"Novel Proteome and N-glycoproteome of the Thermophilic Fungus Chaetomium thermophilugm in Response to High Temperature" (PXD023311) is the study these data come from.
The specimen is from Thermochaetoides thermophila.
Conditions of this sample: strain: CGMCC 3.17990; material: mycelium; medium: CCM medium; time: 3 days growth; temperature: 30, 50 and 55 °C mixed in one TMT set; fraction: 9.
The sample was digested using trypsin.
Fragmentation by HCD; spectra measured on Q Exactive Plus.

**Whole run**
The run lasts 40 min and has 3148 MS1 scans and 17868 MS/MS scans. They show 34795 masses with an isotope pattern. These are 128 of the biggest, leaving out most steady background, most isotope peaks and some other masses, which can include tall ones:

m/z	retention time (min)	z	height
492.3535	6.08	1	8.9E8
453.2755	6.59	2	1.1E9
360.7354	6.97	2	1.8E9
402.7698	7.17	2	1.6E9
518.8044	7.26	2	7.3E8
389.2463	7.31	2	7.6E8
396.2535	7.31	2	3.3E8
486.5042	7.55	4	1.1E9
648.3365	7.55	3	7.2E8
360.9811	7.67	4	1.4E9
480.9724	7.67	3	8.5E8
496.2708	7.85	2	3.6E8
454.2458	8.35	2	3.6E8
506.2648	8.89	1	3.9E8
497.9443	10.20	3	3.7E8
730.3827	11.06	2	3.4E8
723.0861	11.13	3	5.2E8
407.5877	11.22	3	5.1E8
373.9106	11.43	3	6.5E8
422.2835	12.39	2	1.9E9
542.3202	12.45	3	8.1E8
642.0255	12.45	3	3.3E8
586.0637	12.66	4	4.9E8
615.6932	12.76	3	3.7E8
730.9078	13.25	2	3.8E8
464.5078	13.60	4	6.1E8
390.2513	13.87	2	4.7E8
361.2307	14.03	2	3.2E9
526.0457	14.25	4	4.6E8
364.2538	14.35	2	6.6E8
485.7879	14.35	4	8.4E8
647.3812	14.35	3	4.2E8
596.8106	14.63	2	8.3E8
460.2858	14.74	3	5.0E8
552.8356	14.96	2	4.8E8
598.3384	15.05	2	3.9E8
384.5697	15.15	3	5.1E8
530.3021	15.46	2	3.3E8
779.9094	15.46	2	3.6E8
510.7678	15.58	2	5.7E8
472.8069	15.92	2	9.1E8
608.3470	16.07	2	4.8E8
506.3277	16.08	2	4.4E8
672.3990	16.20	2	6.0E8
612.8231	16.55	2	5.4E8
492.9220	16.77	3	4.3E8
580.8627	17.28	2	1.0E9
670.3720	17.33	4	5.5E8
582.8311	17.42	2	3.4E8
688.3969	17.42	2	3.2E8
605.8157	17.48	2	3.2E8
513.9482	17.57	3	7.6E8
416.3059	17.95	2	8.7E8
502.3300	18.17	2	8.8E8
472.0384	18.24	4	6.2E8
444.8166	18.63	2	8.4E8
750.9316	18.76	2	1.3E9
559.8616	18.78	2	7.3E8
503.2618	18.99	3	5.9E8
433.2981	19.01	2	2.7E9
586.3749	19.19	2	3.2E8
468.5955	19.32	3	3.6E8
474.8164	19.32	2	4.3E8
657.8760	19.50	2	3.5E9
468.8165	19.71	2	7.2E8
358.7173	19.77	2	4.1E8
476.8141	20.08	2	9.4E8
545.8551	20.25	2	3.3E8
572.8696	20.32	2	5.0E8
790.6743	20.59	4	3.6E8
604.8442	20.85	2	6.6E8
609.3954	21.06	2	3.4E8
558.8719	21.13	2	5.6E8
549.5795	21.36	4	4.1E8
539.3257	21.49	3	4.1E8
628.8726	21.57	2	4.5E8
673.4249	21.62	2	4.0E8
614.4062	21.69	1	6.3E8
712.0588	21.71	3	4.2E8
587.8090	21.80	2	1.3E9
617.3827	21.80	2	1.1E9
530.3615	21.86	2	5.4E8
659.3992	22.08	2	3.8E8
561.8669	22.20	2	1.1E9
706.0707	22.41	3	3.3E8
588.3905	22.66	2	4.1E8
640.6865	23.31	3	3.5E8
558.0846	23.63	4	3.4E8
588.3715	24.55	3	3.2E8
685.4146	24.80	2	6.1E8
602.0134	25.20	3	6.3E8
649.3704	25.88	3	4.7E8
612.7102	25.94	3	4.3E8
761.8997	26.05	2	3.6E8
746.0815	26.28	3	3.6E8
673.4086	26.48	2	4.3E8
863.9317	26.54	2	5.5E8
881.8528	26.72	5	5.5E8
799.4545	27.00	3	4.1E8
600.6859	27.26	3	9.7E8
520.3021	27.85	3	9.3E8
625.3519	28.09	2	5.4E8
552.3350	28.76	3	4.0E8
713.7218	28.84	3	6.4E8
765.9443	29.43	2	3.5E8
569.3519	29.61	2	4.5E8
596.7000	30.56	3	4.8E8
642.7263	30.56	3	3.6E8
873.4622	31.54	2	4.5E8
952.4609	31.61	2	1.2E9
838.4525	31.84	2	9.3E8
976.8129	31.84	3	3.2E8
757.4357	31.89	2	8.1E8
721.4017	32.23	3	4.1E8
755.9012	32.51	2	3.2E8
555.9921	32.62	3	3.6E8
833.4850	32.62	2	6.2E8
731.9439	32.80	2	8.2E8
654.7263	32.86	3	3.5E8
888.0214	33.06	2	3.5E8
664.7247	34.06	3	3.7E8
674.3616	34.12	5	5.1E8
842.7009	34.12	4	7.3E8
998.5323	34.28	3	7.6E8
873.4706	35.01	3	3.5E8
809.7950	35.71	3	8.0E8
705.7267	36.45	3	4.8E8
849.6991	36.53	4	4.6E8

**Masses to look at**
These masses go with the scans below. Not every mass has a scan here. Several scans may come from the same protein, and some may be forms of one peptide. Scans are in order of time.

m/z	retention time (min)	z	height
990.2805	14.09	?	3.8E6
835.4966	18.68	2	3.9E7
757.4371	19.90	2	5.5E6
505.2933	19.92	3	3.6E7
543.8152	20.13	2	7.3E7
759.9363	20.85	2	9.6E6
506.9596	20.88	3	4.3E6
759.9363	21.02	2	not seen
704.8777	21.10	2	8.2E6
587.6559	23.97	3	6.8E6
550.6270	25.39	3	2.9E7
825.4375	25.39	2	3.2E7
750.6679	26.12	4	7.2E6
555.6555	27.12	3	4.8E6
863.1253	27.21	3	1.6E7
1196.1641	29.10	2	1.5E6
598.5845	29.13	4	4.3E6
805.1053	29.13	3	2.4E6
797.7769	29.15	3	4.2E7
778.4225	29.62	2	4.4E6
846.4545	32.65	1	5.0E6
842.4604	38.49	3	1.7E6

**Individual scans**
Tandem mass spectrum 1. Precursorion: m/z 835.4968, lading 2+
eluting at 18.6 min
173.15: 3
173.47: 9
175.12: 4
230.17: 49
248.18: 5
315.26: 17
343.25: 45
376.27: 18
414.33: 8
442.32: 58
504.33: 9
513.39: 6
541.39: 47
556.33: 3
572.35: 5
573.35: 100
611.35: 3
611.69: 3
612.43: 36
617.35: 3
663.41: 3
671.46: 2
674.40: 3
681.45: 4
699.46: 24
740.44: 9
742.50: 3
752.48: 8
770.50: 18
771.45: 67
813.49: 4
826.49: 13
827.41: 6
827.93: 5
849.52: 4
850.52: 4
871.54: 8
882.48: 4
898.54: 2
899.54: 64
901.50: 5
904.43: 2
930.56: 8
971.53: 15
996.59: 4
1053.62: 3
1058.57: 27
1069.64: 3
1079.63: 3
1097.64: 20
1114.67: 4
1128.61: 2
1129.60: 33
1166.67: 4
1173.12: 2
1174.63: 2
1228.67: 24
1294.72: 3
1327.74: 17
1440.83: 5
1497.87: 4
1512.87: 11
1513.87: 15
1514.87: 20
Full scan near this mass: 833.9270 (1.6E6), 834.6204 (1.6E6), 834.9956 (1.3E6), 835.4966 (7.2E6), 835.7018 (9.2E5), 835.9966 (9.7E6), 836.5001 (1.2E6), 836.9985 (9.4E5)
Matched peaks: none
Top hit: none found

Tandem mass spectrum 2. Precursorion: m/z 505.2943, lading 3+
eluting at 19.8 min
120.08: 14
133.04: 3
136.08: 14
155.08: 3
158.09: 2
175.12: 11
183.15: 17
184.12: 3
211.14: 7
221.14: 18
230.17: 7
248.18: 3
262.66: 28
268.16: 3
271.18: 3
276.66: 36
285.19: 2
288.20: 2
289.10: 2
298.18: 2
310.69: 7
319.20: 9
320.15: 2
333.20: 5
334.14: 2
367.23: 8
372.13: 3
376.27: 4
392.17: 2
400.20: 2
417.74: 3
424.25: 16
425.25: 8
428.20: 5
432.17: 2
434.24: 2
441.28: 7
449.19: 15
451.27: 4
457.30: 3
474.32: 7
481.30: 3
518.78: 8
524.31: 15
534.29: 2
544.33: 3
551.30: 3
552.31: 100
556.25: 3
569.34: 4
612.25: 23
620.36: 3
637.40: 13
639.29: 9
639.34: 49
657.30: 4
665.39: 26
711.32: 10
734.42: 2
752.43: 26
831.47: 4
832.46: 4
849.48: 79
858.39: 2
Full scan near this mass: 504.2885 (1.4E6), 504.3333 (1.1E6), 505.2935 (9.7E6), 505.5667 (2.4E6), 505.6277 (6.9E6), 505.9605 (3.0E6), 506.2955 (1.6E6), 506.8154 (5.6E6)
Matched peaks:
b3 552.31
y7 849.48
y5 639.34
b3^2 276.66
b4 665.39
y6 752.43
int(IP-CO) 183.15
b2 424.25
a3 524.31
immonium Y 136.08
a4 637.40
y1 175.12
y7^2 425.25
b1 367.23
cleaved tag 230.17
int(IP) 211.14
b4^2 333.20
y7-H2O 831.47
y7-NH3 832.46
y3 451.27
y2-NH3 271.18
b1^2 184.12
int(PLS) 298.18
y3-NH3 434.24
y1-NH3 158.09
y6-H2O 734.42
y2 288.20
b3-H2O 534.29
Top hit: [+229.1629]-HGQIPLSTYLR (very likely, 85%); alternatively [+229.1629]-HGQIPLTSYLR (long shot, 15%)

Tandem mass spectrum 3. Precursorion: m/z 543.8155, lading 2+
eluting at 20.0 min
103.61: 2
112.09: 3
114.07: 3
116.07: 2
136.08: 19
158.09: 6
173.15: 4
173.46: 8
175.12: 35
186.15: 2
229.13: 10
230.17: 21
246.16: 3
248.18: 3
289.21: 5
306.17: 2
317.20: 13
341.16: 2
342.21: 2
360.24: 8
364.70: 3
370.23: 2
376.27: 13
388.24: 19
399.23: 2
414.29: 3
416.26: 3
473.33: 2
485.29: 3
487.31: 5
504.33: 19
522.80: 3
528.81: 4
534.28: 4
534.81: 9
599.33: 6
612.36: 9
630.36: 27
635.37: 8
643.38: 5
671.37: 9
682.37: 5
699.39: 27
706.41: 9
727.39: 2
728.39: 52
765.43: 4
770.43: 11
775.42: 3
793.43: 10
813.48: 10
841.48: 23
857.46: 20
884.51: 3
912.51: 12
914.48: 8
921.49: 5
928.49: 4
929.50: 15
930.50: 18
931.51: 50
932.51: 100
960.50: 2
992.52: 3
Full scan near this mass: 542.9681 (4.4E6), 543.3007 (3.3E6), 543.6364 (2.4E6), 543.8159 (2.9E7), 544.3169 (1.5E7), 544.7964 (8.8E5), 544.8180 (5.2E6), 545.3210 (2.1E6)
Matched peaks:
b5 728.39
y1 175.12
y6 699.39
b6 841.48
cleaved tag 230.17
b2 388.24
b1 317.20
b7 912.51
y7 770.43
y2-NH3 229.13
a6 813.48
p-H2O^2 534.81
b4 671.37
a2 360.24
y1-NH3 158.09
y6-NH3 682.37
a1 289.21
a4 643.38
y4 416.26
b3 485.29
y2 246.16
immonium R-NH3 112.09
a7 884.51
y4-NH3 399.23
int(PWG) 341.16
y3-NH3 342.21
b2-H2O 370.23
Top hit: [+229.1629]-SAPWGLAR (near certain, 99%)
Apparently also in the isolation window: [+229.1629]-LAESYQAMQK[+229.1629] (3+), giving y1 376.27, b2 414.29, y2 504.33, b4 630.36, y3 635.37, y4 706.41, b5 793.43, b6 921.49, b7 992.52

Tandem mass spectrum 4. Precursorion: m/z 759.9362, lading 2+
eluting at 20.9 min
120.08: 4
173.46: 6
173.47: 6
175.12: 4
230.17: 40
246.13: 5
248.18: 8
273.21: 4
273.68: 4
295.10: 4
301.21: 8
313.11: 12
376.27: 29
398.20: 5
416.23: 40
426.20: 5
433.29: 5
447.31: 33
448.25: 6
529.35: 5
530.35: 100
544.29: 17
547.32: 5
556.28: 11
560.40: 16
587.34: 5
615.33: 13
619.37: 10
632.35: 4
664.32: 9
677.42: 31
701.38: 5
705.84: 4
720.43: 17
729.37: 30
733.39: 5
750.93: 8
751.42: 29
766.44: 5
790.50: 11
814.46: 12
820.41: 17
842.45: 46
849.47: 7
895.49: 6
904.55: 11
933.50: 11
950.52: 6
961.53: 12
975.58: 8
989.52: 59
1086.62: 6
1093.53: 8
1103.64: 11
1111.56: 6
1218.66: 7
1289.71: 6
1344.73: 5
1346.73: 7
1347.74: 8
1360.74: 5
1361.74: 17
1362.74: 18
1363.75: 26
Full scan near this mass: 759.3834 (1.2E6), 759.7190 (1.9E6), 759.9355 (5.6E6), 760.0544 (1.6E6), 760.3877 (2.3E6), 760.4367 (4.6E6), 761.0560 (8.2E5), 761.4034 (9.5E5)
Matched peaks:
y3 530.35
b7 989.52
b6 842.45
b2 416.23
cleaved tag 230.17
y4 677.42
b5 729.37
p-NH3^2 751.42
y1 376.27
b3 544.29
b4 615.33
a6 814.46
a7 961.53
y6 904.55
y8 1103.64
y5 790.50
y7 975.58
p-H2O^2 750.93
b1 301.21
y9 1218.66
y8-NH3 1086.62
y2 433.29
a5 701.38
a4 587.34
a1 273.21
immonium F 120.08
Top hit: [+229.1629]-ADQANLFPGK[+229.1629] (near certain, 99%)

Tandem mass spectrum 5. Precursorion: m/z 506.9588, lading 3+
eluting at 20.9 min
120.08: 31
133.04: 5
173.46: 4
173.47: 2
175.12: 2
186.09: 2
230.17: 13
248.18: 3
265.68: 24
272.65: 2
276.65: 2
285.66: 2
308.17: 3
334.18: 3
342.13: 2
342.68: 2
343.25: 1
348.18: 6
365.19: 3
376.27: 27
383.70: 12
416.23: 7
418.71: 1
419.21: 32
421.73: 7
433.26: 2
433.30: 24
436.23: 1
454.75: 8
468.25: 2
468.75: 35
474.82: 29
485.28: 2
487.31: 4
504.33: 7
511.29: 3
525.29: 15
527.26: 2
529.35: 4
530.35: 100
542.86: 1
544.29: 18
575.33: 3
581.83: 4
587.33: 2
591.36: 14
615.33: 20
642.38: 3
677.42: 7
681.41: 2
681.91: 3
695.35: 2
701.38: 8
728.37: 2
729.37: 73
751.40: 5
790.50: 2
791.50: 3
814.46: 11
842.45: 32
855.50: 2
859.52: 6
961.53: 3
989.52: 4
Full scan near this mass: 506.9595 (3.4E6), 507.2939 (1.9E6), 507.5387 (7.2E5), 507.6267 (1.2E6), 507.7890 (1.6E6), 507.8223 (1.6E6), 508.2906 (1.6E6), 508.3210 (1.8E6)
The same neutral mass as scan 4, in a different charge state and at about the same time. The peaks in common include scan 4's b5, b6, b7, y1, y2, y3, y4 and y5.
Matched peaks:
y3 530.35
b5 729.37
b6 842.45
immonium F 120.08
y1 376.27
y2 433.30
y3^2 265.68
b4 615.33
b3 544.29
cleaved tag 230.17
a6 814.46
a5 701.38
y4 677.42
b2 416.23
b7 989.52
a7 961.53
a4 587.33
int(AN) 186.09
b3-NH3 527.26
y5 790.50
Top hit: [+229.1629]-ADQANLFPGK[+229.1629] (near certain, 99%)

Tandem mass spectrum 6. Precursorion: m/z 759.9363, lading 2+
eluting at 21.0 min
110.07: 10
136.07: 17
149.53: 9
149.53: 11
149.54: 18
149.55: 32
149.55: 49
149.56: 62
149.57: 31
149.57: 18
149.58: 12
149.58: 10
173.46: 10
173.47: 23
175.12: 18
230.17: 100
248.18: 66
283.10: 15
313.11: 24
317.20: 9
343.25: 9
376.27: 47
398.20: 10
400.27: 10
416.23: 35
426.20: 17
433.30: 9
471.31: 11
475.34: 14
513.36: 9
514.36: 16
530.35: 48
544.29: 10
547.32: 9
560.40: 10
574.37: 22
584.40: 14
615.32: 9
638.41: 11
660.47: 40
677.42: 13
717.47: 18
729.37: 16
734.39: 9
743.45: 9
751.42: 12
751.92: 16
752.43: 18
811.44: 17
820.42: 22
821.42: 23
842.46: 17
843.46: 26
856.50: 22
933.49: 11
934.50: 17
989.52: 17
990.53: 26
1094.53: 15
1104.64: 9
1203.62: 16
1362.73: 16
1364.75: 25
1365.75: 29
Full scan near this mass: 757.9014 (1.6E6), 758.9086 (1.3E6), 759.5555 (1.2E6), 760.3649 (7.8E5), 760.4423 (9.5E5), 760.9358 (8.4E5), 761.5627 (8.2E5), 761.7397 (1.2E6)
Same precursor as scan 4 and at about the same time. Shared peaks include that scan's b4, b5, b6, b7, y1, y2, y3 and y4.
Matched peaks:
cleaved tag 230.17
y3 530.35
y1 376.27
b2 416.23
p-NH3^2+2i 752.43
b6 842.46
b7 989.52
b5 729.37
p-NH3^2+i 751.92
y4 677.42
p-NH3^2 751.42
b3 544.29
b4 615.32
y2 433.30
Top hit: [+229.1629]-ADQANLFPGK[+229.1629] (near certain, 99%)

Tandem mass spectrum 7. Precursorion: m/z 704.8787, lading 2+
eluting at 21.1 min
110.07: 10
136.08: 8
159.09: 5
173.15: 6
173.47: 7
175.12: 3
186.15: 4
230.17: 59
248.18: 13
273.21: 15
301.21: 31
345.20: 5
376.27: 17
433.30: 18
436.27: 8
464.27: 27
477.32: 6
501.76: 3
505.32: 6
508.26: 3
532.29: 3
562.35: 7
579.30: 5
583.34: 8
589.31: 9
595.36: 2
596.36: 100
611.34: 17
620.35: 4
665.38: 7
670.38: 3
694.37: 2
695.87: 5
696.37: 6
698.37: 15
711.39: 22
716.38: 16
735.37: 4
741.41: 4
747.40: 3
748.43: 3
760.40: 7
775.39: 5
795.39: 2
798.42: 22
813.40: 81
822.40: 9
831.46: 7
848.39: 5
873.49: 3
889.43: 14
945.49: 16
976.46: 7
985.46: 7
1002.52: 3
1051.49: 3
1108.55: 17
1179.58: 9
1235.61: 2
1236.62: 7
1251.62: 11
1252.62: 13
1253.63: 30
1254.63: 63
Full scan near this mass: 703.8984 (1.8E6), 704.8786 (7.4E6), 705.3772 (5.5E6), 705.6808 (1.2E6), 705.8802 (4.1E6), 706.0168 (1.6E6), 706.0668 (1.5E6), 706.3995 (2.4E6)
Matched peaks:
y3 596.36
b5 813.40
cleaved tag 230.17
b1 301.21
b2 464.27
y5 798.42
y4 711.39
y2 433.30
b3 611.34
y1 376.27
y7 1108.55
y6 945.49
b4 698.37
a1 273.21
immonium Y 136.08
a2 436.27
a3 583.34
b6 976.46
p-NH3^2 696.37
p-H2O^2 695.87
a4 670.38
b5-H2O 795.39
Top hit: [+229.1629]-AYFSN[+0.9840]YGK[+229.1629] (near certain, 99%)

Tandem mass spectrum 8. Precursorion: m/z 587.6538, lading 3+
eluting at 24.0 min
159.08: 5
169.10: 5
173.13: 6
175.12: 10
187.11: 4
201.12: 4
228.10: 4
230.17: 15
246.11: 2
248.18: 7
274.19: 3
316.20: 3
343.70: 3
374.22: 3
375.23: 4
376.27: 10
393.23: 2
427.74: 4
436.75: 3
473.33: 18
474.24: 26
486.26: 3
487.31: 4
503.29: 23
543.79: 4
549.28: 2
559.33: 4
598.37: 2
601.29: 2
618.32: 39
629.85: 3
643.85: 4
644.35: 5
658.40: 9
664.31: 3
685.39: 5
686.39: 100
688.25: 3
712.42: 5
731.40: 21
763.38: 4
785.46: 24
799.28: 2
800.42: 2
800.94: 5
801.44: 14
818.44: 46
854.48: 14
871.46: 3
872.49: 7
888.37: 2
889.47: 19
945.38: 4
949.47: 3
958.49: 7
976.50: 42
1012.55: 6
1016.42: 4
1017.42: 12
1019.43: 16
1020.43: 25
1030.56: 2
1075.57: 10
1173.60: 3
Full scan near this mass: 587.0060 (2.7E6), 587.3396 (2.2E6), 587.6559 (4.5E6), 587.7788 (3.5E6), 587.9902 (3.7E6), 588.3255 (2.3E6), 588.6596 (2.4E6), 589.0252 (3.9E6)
Matched peaks:
b4 686.39
y7 818.44
y9 976.50
y5 618.32
b2 474.24
b5 785.46
y4 503.29
y6 731.40
y8 889.47
cleaved tag 230.17
b6-H2O 854.48
y1 175.12
y10 1075.57
a4 658.40
b6 872.49
y9-H2O 958.49
b8-H2O 1012.55
int(SL-CO) 173.13
int(VS-H2O) 169.10
int(SA) 159.08
y3 375.23
int(SAS-H2O) 228.10
int(SL) 201.12
a3 559.33
int(VS) 187.11
y4-NH3 486.26
y8-H2O 871.46
y2 274.19
b8 1030.56
y7-H2O 800.42
y5-NH3 601.29
int(SAS) 246.11
Top hit: [+229.1629]-EDLVVSASLDQTVR (near certain, 99%)

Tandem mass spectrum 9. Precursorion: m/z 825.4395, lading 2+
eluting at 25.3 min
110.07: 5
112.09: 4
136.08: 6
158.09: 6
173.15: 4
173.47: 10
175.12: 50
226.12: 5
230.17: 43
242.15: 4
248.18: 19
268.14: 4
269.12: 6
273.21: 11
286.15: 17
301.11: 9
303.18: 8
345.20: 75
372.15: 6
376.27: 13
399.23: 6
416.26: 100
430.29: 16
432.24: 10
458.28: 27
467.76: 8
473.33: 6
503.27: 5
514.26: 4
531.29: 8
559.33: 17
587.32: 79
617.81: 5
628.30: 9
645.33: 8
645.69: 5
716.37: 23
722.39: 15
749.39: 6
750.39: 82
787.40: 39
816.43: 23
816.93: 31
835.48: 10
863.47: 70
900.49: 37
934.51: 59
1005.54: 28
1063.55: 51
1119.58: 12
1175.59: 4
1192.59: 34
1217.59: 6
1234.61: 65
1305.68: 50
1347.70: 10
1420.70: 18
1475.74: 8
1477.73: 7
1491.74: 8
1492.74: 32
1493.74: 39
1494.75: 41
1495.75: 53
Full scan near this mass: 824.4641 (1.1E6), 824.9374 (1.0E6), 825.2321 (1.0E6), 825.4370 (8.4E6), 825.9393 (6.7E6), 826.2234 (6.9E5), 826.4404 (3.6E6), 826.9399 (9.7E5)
Matched peaks:
y3 416.26
b4 750.39
b3 587.32
b1 345.20
b5 863.47
b9 1234.61
b6 934.51
y9 1063.55
y1 175.12
y11 1305.68
cleaved tag 230.17
y7 787.40
y8 900.49
y10 1192.59
p-NH3^2 816.93
b7 1005.54
b2 458.28
y6 716.37
p-H2O^2 816.43
y2-NH3 286.15
a3 559.33
a2 430.29
a4 722.39
b8 1119.58
b10 1347.70
a5 835.48
int(AND) 301.11
y5-NH3 628.30
y4 531.29
y2 303.18
y5 645.33
immonium Y 136.08
int(AAND) 372.15
y1-NH3 158.09
y3-NH3 399.23
b9-NH3 1217.59
immonium R-NH3 112.09
y4-NH3 514.26
int(LQ) 242.15
Top hit: [+229.1629]-DLEYLAANDLQR (near certain, 99%)

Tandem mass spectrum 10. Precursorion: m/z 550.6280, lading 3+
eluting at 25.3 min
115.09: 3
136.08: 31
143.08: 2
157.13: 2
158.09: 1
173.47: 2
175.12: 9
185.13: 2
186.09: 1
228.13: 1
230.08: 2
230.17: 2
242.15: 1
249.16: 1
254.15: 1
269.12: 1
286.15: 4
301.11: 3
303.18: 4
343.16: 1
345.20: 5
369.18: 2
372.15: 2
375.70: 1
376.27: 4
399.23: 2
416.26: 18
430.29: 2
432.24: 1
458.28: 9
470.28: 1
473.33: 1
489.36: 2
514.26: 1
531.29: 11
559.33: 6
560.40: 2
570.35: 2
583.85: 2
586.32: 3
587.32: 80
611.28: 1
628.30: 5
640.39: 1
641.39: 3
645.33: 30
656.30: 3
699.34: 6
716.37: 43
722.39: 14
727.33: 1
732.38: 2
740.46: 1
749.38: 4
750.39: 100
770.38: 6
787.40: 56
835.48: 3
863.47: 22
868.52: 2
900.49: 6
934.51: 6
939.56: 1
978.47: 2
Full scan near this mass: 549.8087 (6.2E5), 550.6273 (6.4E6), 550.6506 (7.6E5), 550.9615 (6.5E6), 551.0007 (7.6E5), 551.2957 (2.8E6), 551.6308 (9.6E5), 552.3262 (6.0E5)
The same neutral mass as scan 9, in a different charge state and at about the same time. Recurring here: that scan's y1, y2, y3, y4, y5, y6, y7 and y8.
Matched peaks:
b4 750.39
b3 587.32
y7 787.40
y6 716.37
immonium Y 136.08
y5 645.33
b5 863.47
y3 416.26
a4 722.39
y4 531.29
b2 458.28
y1 175.12
y7-NH3 770.38
b6 934.51
y8 900.49
a3 559.33
y6-NH3 699.34
y5-NH3 628.30
b1 345.20
y2-NH3 286.15
y2 303.18
a5 835.48
int(AND) 301.11
int(AA-CO) 115.09
int(AAND) 372.15
int(AA) 143.08
b4-H2O 732.38
cleaved tag 230.17
a2 430.29
int(ND) 230.08
int(LA) 185.13
y3-NH3 399.23
int(LA-CO) 157.13
y1-NH3 158.09
int(AN) 186.09
int(NDL) 343.16
int(LQ) 242.15
y4-NH3 514.26
Top hit: [+229.1629]-DLEYLAANDLQR (near certain, 99%)

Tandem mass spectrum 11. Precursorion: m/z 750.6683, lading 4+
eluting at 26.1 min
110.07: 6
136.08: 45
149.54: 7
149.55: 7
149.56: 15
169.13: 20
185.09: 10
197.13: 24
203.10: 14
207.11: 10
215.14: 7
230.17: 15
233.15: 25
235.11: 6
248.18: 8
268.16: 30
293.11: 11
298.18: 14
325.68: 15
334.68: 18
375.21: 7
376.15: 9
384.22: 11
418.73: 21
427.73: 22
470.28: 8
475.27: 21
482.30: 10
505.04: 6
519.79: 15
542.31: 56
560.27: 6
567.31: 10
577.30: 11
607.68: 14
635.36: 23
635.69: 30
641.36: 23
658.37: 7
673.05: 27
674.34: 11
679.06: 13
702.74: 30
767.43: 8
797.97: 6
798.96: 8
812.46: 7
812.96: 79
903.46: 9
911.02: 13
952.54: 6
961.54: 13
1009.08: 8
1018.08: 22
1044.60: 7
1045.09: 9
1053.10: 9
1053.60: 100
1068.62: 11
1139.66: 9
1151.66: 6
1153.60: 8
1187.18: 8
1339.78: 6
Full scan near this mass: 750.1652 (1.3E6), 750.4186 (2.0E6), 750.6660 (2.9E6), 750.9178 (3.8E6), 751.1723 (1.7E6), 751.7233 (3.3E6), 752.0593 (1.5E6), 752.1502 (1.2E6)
Matched peaks:
b16^2 1053.60
b11^2 812.96
b11^3 542.31
immonium Y 136.08
int(APV) 268.16
b16^3 702.74
y2 233.15
int(PV) 197.13
b14^3 641.36
b15^2 1018.08
b6^2 427.73
b7-H2O^2 475.27
b6-H2O^2 418.73
int(PV-CO) 169.13
b4^2 334.68
b4-H2O^2 325.68
b8^2 519.79
cleaved tag 230.17
int(TT) 203.10
b13^3 607.68
int(PVT) 298.18
b15^3 679.06
b14^2 961.54
b13^2 911.02
b9^2 577.30
b5^2 384.22
int(YE) 293.11
int(TT-H2O) 185.09
int(PVTLA) 482.30
int(AY-CO) 207.11
b3 567.31
b16-NH3^2 1045.09
b19^2 1187.18
b15-H2O^2 1009.08
b9 1153.60
b5 767.43
y2-H2O 215.14
b5-H2O^2 375.21
b16-H2O^2 1044.60
int(ADNK[+229.1629]) 658.37
b14-H2O^2 952.54
b18^2 1151.66
int(PVAYE) 560.27
int(AY) 235.11
immonium H 110.07
Top hit: [+229.1629]-EAHTVSIADNK[+229.1629]PVTLAPVAYETTI via the M+1 peak (near certain, 99%)

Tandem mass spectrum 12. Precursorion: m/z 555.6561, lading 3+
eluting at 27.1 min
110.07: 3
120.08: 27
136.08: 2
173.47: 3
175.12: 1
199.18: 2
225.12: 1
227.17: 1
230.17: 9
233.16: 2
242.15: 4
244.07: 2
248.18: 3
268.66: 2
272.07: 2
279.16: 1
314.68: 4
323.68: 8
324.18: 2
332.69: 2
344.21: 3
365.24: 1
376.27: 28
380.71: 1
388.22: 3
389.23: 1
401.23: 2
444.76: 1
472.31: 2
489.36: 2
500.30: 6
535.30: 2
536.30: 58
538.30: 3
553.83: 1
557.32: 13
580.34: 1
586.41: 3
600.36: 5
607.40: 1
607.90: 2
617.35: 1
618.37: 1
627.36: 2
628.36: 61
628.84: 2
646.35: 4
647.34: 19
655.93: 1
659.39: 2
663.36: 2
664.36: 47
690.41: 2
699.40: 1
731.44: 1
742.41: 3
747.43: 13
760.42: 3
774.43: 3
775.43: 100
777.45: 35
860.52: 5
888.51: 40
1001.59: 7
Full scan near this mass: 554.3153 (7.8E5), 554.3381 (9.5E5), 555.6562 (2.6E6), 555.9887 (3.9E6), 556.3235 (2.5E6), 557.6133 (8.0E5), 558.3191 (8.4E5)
Matched peaks:
b6 775.43
b5 628.36
y2 536.30
y3 664.36
b7 888.51
y4 777.45
y1 376.27
immonium F 120.08
y3-NH3 647.34
a6 747.43
b4 557.32
cleaved tag 230.17
b8 1001.59
b3 500.30
a5 600.36
a7 860.52
int(LQ) 242.15
y3-H2O 646.35
y4-NH3 760.42
b1 344.21
y3^2 332.69
y3-NH3^2 324.18
a3 472.31
y2^2 268.66
b2 401.23
int(IL-CO) 199.18
y4^2 389.23
int(IL) 227.17
y4-NH3^2 380.71
Top hit: [+229.1629]-NGVGAFILQC[+57.0215]K[+229.1629] (near certain, 99%)

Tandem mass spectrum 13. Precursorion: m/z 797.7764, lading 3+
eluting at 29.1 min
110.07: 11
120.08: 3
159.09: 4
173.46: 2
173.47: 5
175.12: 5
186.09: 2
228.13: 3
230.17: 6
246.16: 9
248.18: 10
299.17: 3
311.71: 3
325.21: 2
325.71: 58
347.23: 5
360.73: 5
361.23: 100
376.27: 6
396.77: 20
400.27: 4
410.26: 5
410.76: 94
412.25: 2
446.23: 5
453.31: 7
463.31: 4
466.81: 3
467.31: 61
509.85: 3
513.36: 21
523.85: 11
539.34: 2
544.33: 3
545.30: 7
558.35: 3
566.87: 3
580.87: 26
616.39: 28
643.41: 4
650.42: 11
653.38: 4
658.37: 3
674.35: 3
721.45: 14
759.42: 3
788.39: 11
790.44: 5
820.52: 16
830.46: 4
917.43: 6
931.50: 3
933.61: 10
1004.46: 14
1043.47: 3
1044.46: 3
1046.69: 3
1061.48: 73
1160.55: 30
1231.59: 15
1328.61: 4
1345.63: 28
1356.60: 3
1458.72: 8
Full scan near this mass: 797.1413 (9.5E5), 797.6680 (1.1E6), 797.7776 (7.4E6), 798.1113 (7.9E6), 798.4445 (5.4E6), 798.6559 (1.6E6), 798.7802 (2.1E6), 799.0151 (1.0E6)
Matched peaks:
b5^2 361.23
b6^2 410.76
y10 1061.48
b7^2 467.31
b4^2 325.71
y11 1160.55
b10^2 616.39
y13 1345.63
b9^2 580.87
b3 513.36
b6 820.52
y12 1231.59
y9 1004.46
b5 721.45
b8^2 523.85
b4 650.42
immonium H 110.07
y7 788.39
b7 933.61
y2 246.16
y14 1458.72
y5 545.30
cleaved tag 230.17
y8 917.43
y1 175.12
y4 446.23
y13-NH3 1328.61
b2 400.27
y10-H2O 1043.47
b8 1046.69
y10-NH3 1044.46
y6 674.35
int(INA) 299.17
int(IN) 228.13
int(NA) 186.09
int(LINA) 412.25
Top hit: [+229.1629]-GILHAVLINAVGSENEVAEAR (near certain, 99%)

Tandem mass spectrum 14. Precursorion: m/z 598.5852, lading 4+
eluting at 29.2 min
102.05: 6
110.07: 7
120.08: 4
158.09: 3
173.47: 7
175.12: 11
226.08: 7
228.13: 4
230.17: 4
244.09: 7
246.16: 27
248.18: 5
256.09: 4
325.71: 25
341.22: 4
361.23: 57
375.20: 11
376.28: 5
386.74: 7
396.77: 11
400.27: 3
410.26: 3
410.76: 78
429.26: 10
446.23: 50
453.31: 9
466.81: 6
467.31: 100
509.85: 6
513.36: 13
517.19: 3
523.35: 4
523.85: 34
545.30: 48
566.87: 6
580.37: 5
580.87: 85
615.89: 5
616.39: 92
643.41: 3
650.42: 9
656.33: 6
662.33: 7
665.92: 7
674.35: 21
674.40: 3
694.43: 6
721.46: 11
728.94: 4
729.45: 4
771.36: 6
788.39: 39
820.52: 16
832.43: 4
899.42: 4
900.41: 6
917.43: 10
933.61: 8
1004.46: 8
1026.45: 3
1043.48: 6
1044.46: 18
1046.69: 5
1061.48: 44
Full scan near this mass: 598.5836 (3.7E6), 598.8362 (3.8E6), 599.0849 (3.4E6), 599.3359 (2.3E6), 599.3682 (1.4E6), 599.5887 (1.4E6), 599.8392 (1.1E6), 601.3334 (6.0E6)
Same neutral mass as scan 13, at another charge and at about the same time. Recurring here: scan 13's y2, y4, y5, y6, y7, y8, y9 and y10.
Matched peaks:
b7^2 467.31
b10^2 616.39
b9^2 580.87
b6^2 410.76
b5^2 361.23
y4 446.23
y5 545.30
y10 1061.48
y7 788.39
b8^2 523.85
y2 246.16
b4^2 325.71
y6 674.35
y10-NH3 1044.46
b6 820.52
b3 513.36
y1 175.12
y3 375.20
b5 721.46
y8 917.43
b4 650.42
b7 933.61
y9 1004.46
int(EN) 244.09
immonium H 110.07
b11^2 665.92
int(EN-H2O) 226.08
b12^2 694.43
y7-NH3 771.36
immonium E 102.05
y6-H2O 656.33
y8-NH3 900.41
y10-H2O 1043.48
b8 1046.69
b13-H2O^2+i 729.45
y8-H2O 899.42
b13-H2O^2 728.94
cleaved tag 230.17
int(LIN) 341.22
int(IN) 228.13
y1-NH3 158.09
b2 400.27
Top hit: [+229.1629]-GILHAVLINAVGSENEVAEAR (near certain, 99%)

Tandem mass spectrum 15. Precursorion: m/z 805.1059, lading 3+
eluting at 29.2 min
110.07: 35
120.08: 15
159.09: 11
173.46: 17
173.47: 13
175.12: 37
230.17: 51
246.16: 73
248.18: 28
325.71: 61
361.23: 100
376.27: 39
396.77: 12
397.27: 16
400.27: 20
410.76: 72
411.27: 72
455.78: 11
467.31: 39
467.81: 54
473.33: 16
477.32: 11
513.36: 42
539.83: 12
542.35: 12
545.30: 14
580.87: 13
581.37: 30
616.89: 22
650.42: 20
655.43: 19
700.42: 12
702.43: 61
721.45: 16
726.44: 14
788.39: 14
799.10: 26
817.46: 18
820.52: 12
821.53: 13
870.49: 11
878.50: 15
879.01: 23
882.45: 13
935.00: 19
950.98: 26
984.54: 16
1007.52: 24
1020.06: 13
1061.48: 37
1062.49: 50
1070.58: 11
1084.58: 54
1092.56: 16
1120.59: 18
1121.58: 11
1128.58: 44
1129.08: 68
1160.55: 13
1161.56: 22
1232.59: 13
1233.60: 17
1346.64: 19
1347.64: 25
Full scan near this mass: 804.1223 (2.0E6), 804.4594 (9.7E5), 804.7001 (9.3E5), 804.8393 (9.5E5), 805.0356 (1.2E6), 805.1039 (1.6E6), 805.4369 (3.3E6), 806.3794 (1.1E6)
Matched peaks: none
Top hit: no reliable match

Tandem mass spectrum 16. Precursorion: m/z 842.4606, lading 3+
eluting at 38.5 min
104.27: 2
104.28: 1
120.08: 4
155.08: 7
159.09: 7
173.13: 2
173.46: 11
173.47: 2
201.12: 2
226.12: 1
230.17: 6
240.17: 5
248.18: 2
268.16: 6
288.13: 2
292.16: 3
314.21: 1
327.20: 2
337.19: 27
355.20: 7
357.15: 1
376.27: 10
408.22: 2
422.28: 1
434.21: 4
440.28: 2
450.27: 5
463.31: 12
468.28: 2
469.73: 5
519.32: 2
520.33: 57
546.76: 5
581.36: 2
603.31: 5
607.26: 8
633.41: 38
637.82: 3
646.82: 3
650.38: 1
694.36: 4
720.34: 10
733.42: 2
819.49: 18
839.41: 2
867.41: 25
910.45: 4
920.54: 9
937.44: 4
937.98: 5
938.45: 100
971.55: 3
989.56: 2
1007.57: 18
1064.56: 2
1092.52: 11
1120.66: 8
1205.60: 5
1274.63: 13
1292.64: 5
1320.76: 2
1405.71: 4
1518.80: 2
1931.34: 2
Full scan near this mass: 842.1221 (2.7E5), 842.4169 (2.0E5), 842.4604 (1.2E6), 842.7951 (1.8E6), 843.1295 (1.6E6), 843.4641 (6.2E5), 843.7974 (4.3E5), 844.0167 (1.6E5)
Matched peaks:
y3 520.33
y4 633.41
y7 1007.57
y5 819.49
y2 463.31
y1 376.27
y6 920.54
y8 1120.66
int(PGLS) 355.20
immonium W 159.09
cleaved tag 230.17
int(PGL) 268.16
immonium F 120.08
int(PGLSI) 468.28
int(PGLSIL) 581.36
y10 1320.76
y7-H2O 989.56
int(APG) 226.12
int(LSI) 314.21
Top hit: [+229.1629]-C[+57.0215]TDIFAPGLSILSTWIGSK[+229.1629] via the M+1 peak (very likely, 90%)

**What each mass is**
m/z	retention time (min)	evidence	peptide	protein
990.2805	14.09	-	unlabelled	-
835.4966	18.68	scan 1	unlabelled	-
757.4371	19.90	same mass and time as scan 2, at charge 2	[+229.1629]-HGQIPLSTYLR	60S ribosomal protein l21-like protein (G0S0Z3)
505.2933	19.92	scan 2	[+229.1629]-HGQIPLSTYLR	60S ribosomal protein l21-like protein (G0S0Z3)
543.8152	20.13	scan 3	[+229.1629]-SAPWGLAR	Serine-type endopeptidase-like protein (G0RZZ4)
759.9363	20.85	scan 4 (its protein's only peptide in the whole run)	[+229.1629]-ADQANLFPGK[+229.1629]	UBX domain-containing protein (G0SC40) (rests on one peptide)
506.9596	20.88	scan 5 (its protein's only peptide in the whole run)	[+229.1629]-ADQANLFPGK[+229.1629]	UBX domain-containing protein (G0SC40) (rests on one peptide)
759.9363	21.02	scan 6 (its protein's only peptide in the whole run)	[+229.1629]-ADQANLFPGK[+229.1629]	UBX domain-containing protein (G0SC40) (rests on one peptide)
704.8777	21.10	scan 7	[+229.1629]-AYFSN[+0.9840]YGK[+229.1629]	Serine-type endopeptidase-like protein (G0RZZ4)
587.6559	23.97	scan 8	[+229.1629]-EDLVVSASLDQTVR	Coatomer subunit alpha (G0SB59)
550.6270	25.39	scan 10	[+229.1629]-DLEYLAANDLQR	Coatomer subunit alpha (G0SB59)
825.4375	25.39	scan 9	[+229.1629]-DLEYLAANDLQR	Coatomer subunit alpha (G0SB59)
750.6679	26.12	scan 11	[+229.1629]-EAHTVSIADNK[+229.1629]PVTLAPVAYETTI via the M+1 peak	60S ribosomal protein l21-like protein (G0S0Z3)
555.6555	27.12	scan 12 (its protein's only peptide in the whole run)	[+229.1629]-NGVGAFILQC[+57.0215]K[+229.1629]	Large ribosomal subunit protein mL43 (G0S614) (rests on one peptide)
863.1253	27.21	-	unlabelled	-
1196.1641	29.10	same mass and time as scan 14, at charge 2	[+229.1629]-GILHAVLINAVGSENEVAEAR	Coatomer subunit alpha (G0SB59)
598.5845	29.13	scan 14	[+229.1629]-GILHAVLINAVGSENEVAEAR	Coatomer subunit alpha (G0SB59)
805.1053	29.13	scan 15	unlabelled	-
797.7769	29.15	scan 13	[+229.1629]-GILHAVLINAVGSENEVAEAR	Coatomer subunit alpha (G0SB59)
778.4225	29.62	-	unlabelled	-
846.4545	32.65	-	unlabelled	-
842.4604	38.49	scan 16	[+229.1629]-C[+57.0215]TDIFAPGLSILSTWIGSK[+229.1629] via the M+1 peak	Serine-type endopeptidase-like protein (G0RZZ4)

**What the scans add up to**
- Scans 2 and 11: 2 peptides of 60S ribosomal protein l21-like protein (CTHT_0011760, G0S0Z3, Chaetomium thermophilum). These scans cover residues 22-32 and 137-160 of its 160 residues.
- Scans 3, 7 and 16: 3 peptides of Serine-type endopeptidase-like protein (CTHT_0008160, G0RZZ4, Chaetomium thermophilum). These scans cover residues 153-160 and 353-379 of its 532 residues.
- Scans 8, 9, 10, 13 and 14: 3 peptides of Coatomer subunit alpha (CTHT_0049000, G0SB59, Chaetomium thermophilum). These scans cover residues 148-161, 988-999 and 1018-1038 of its 1212 residues.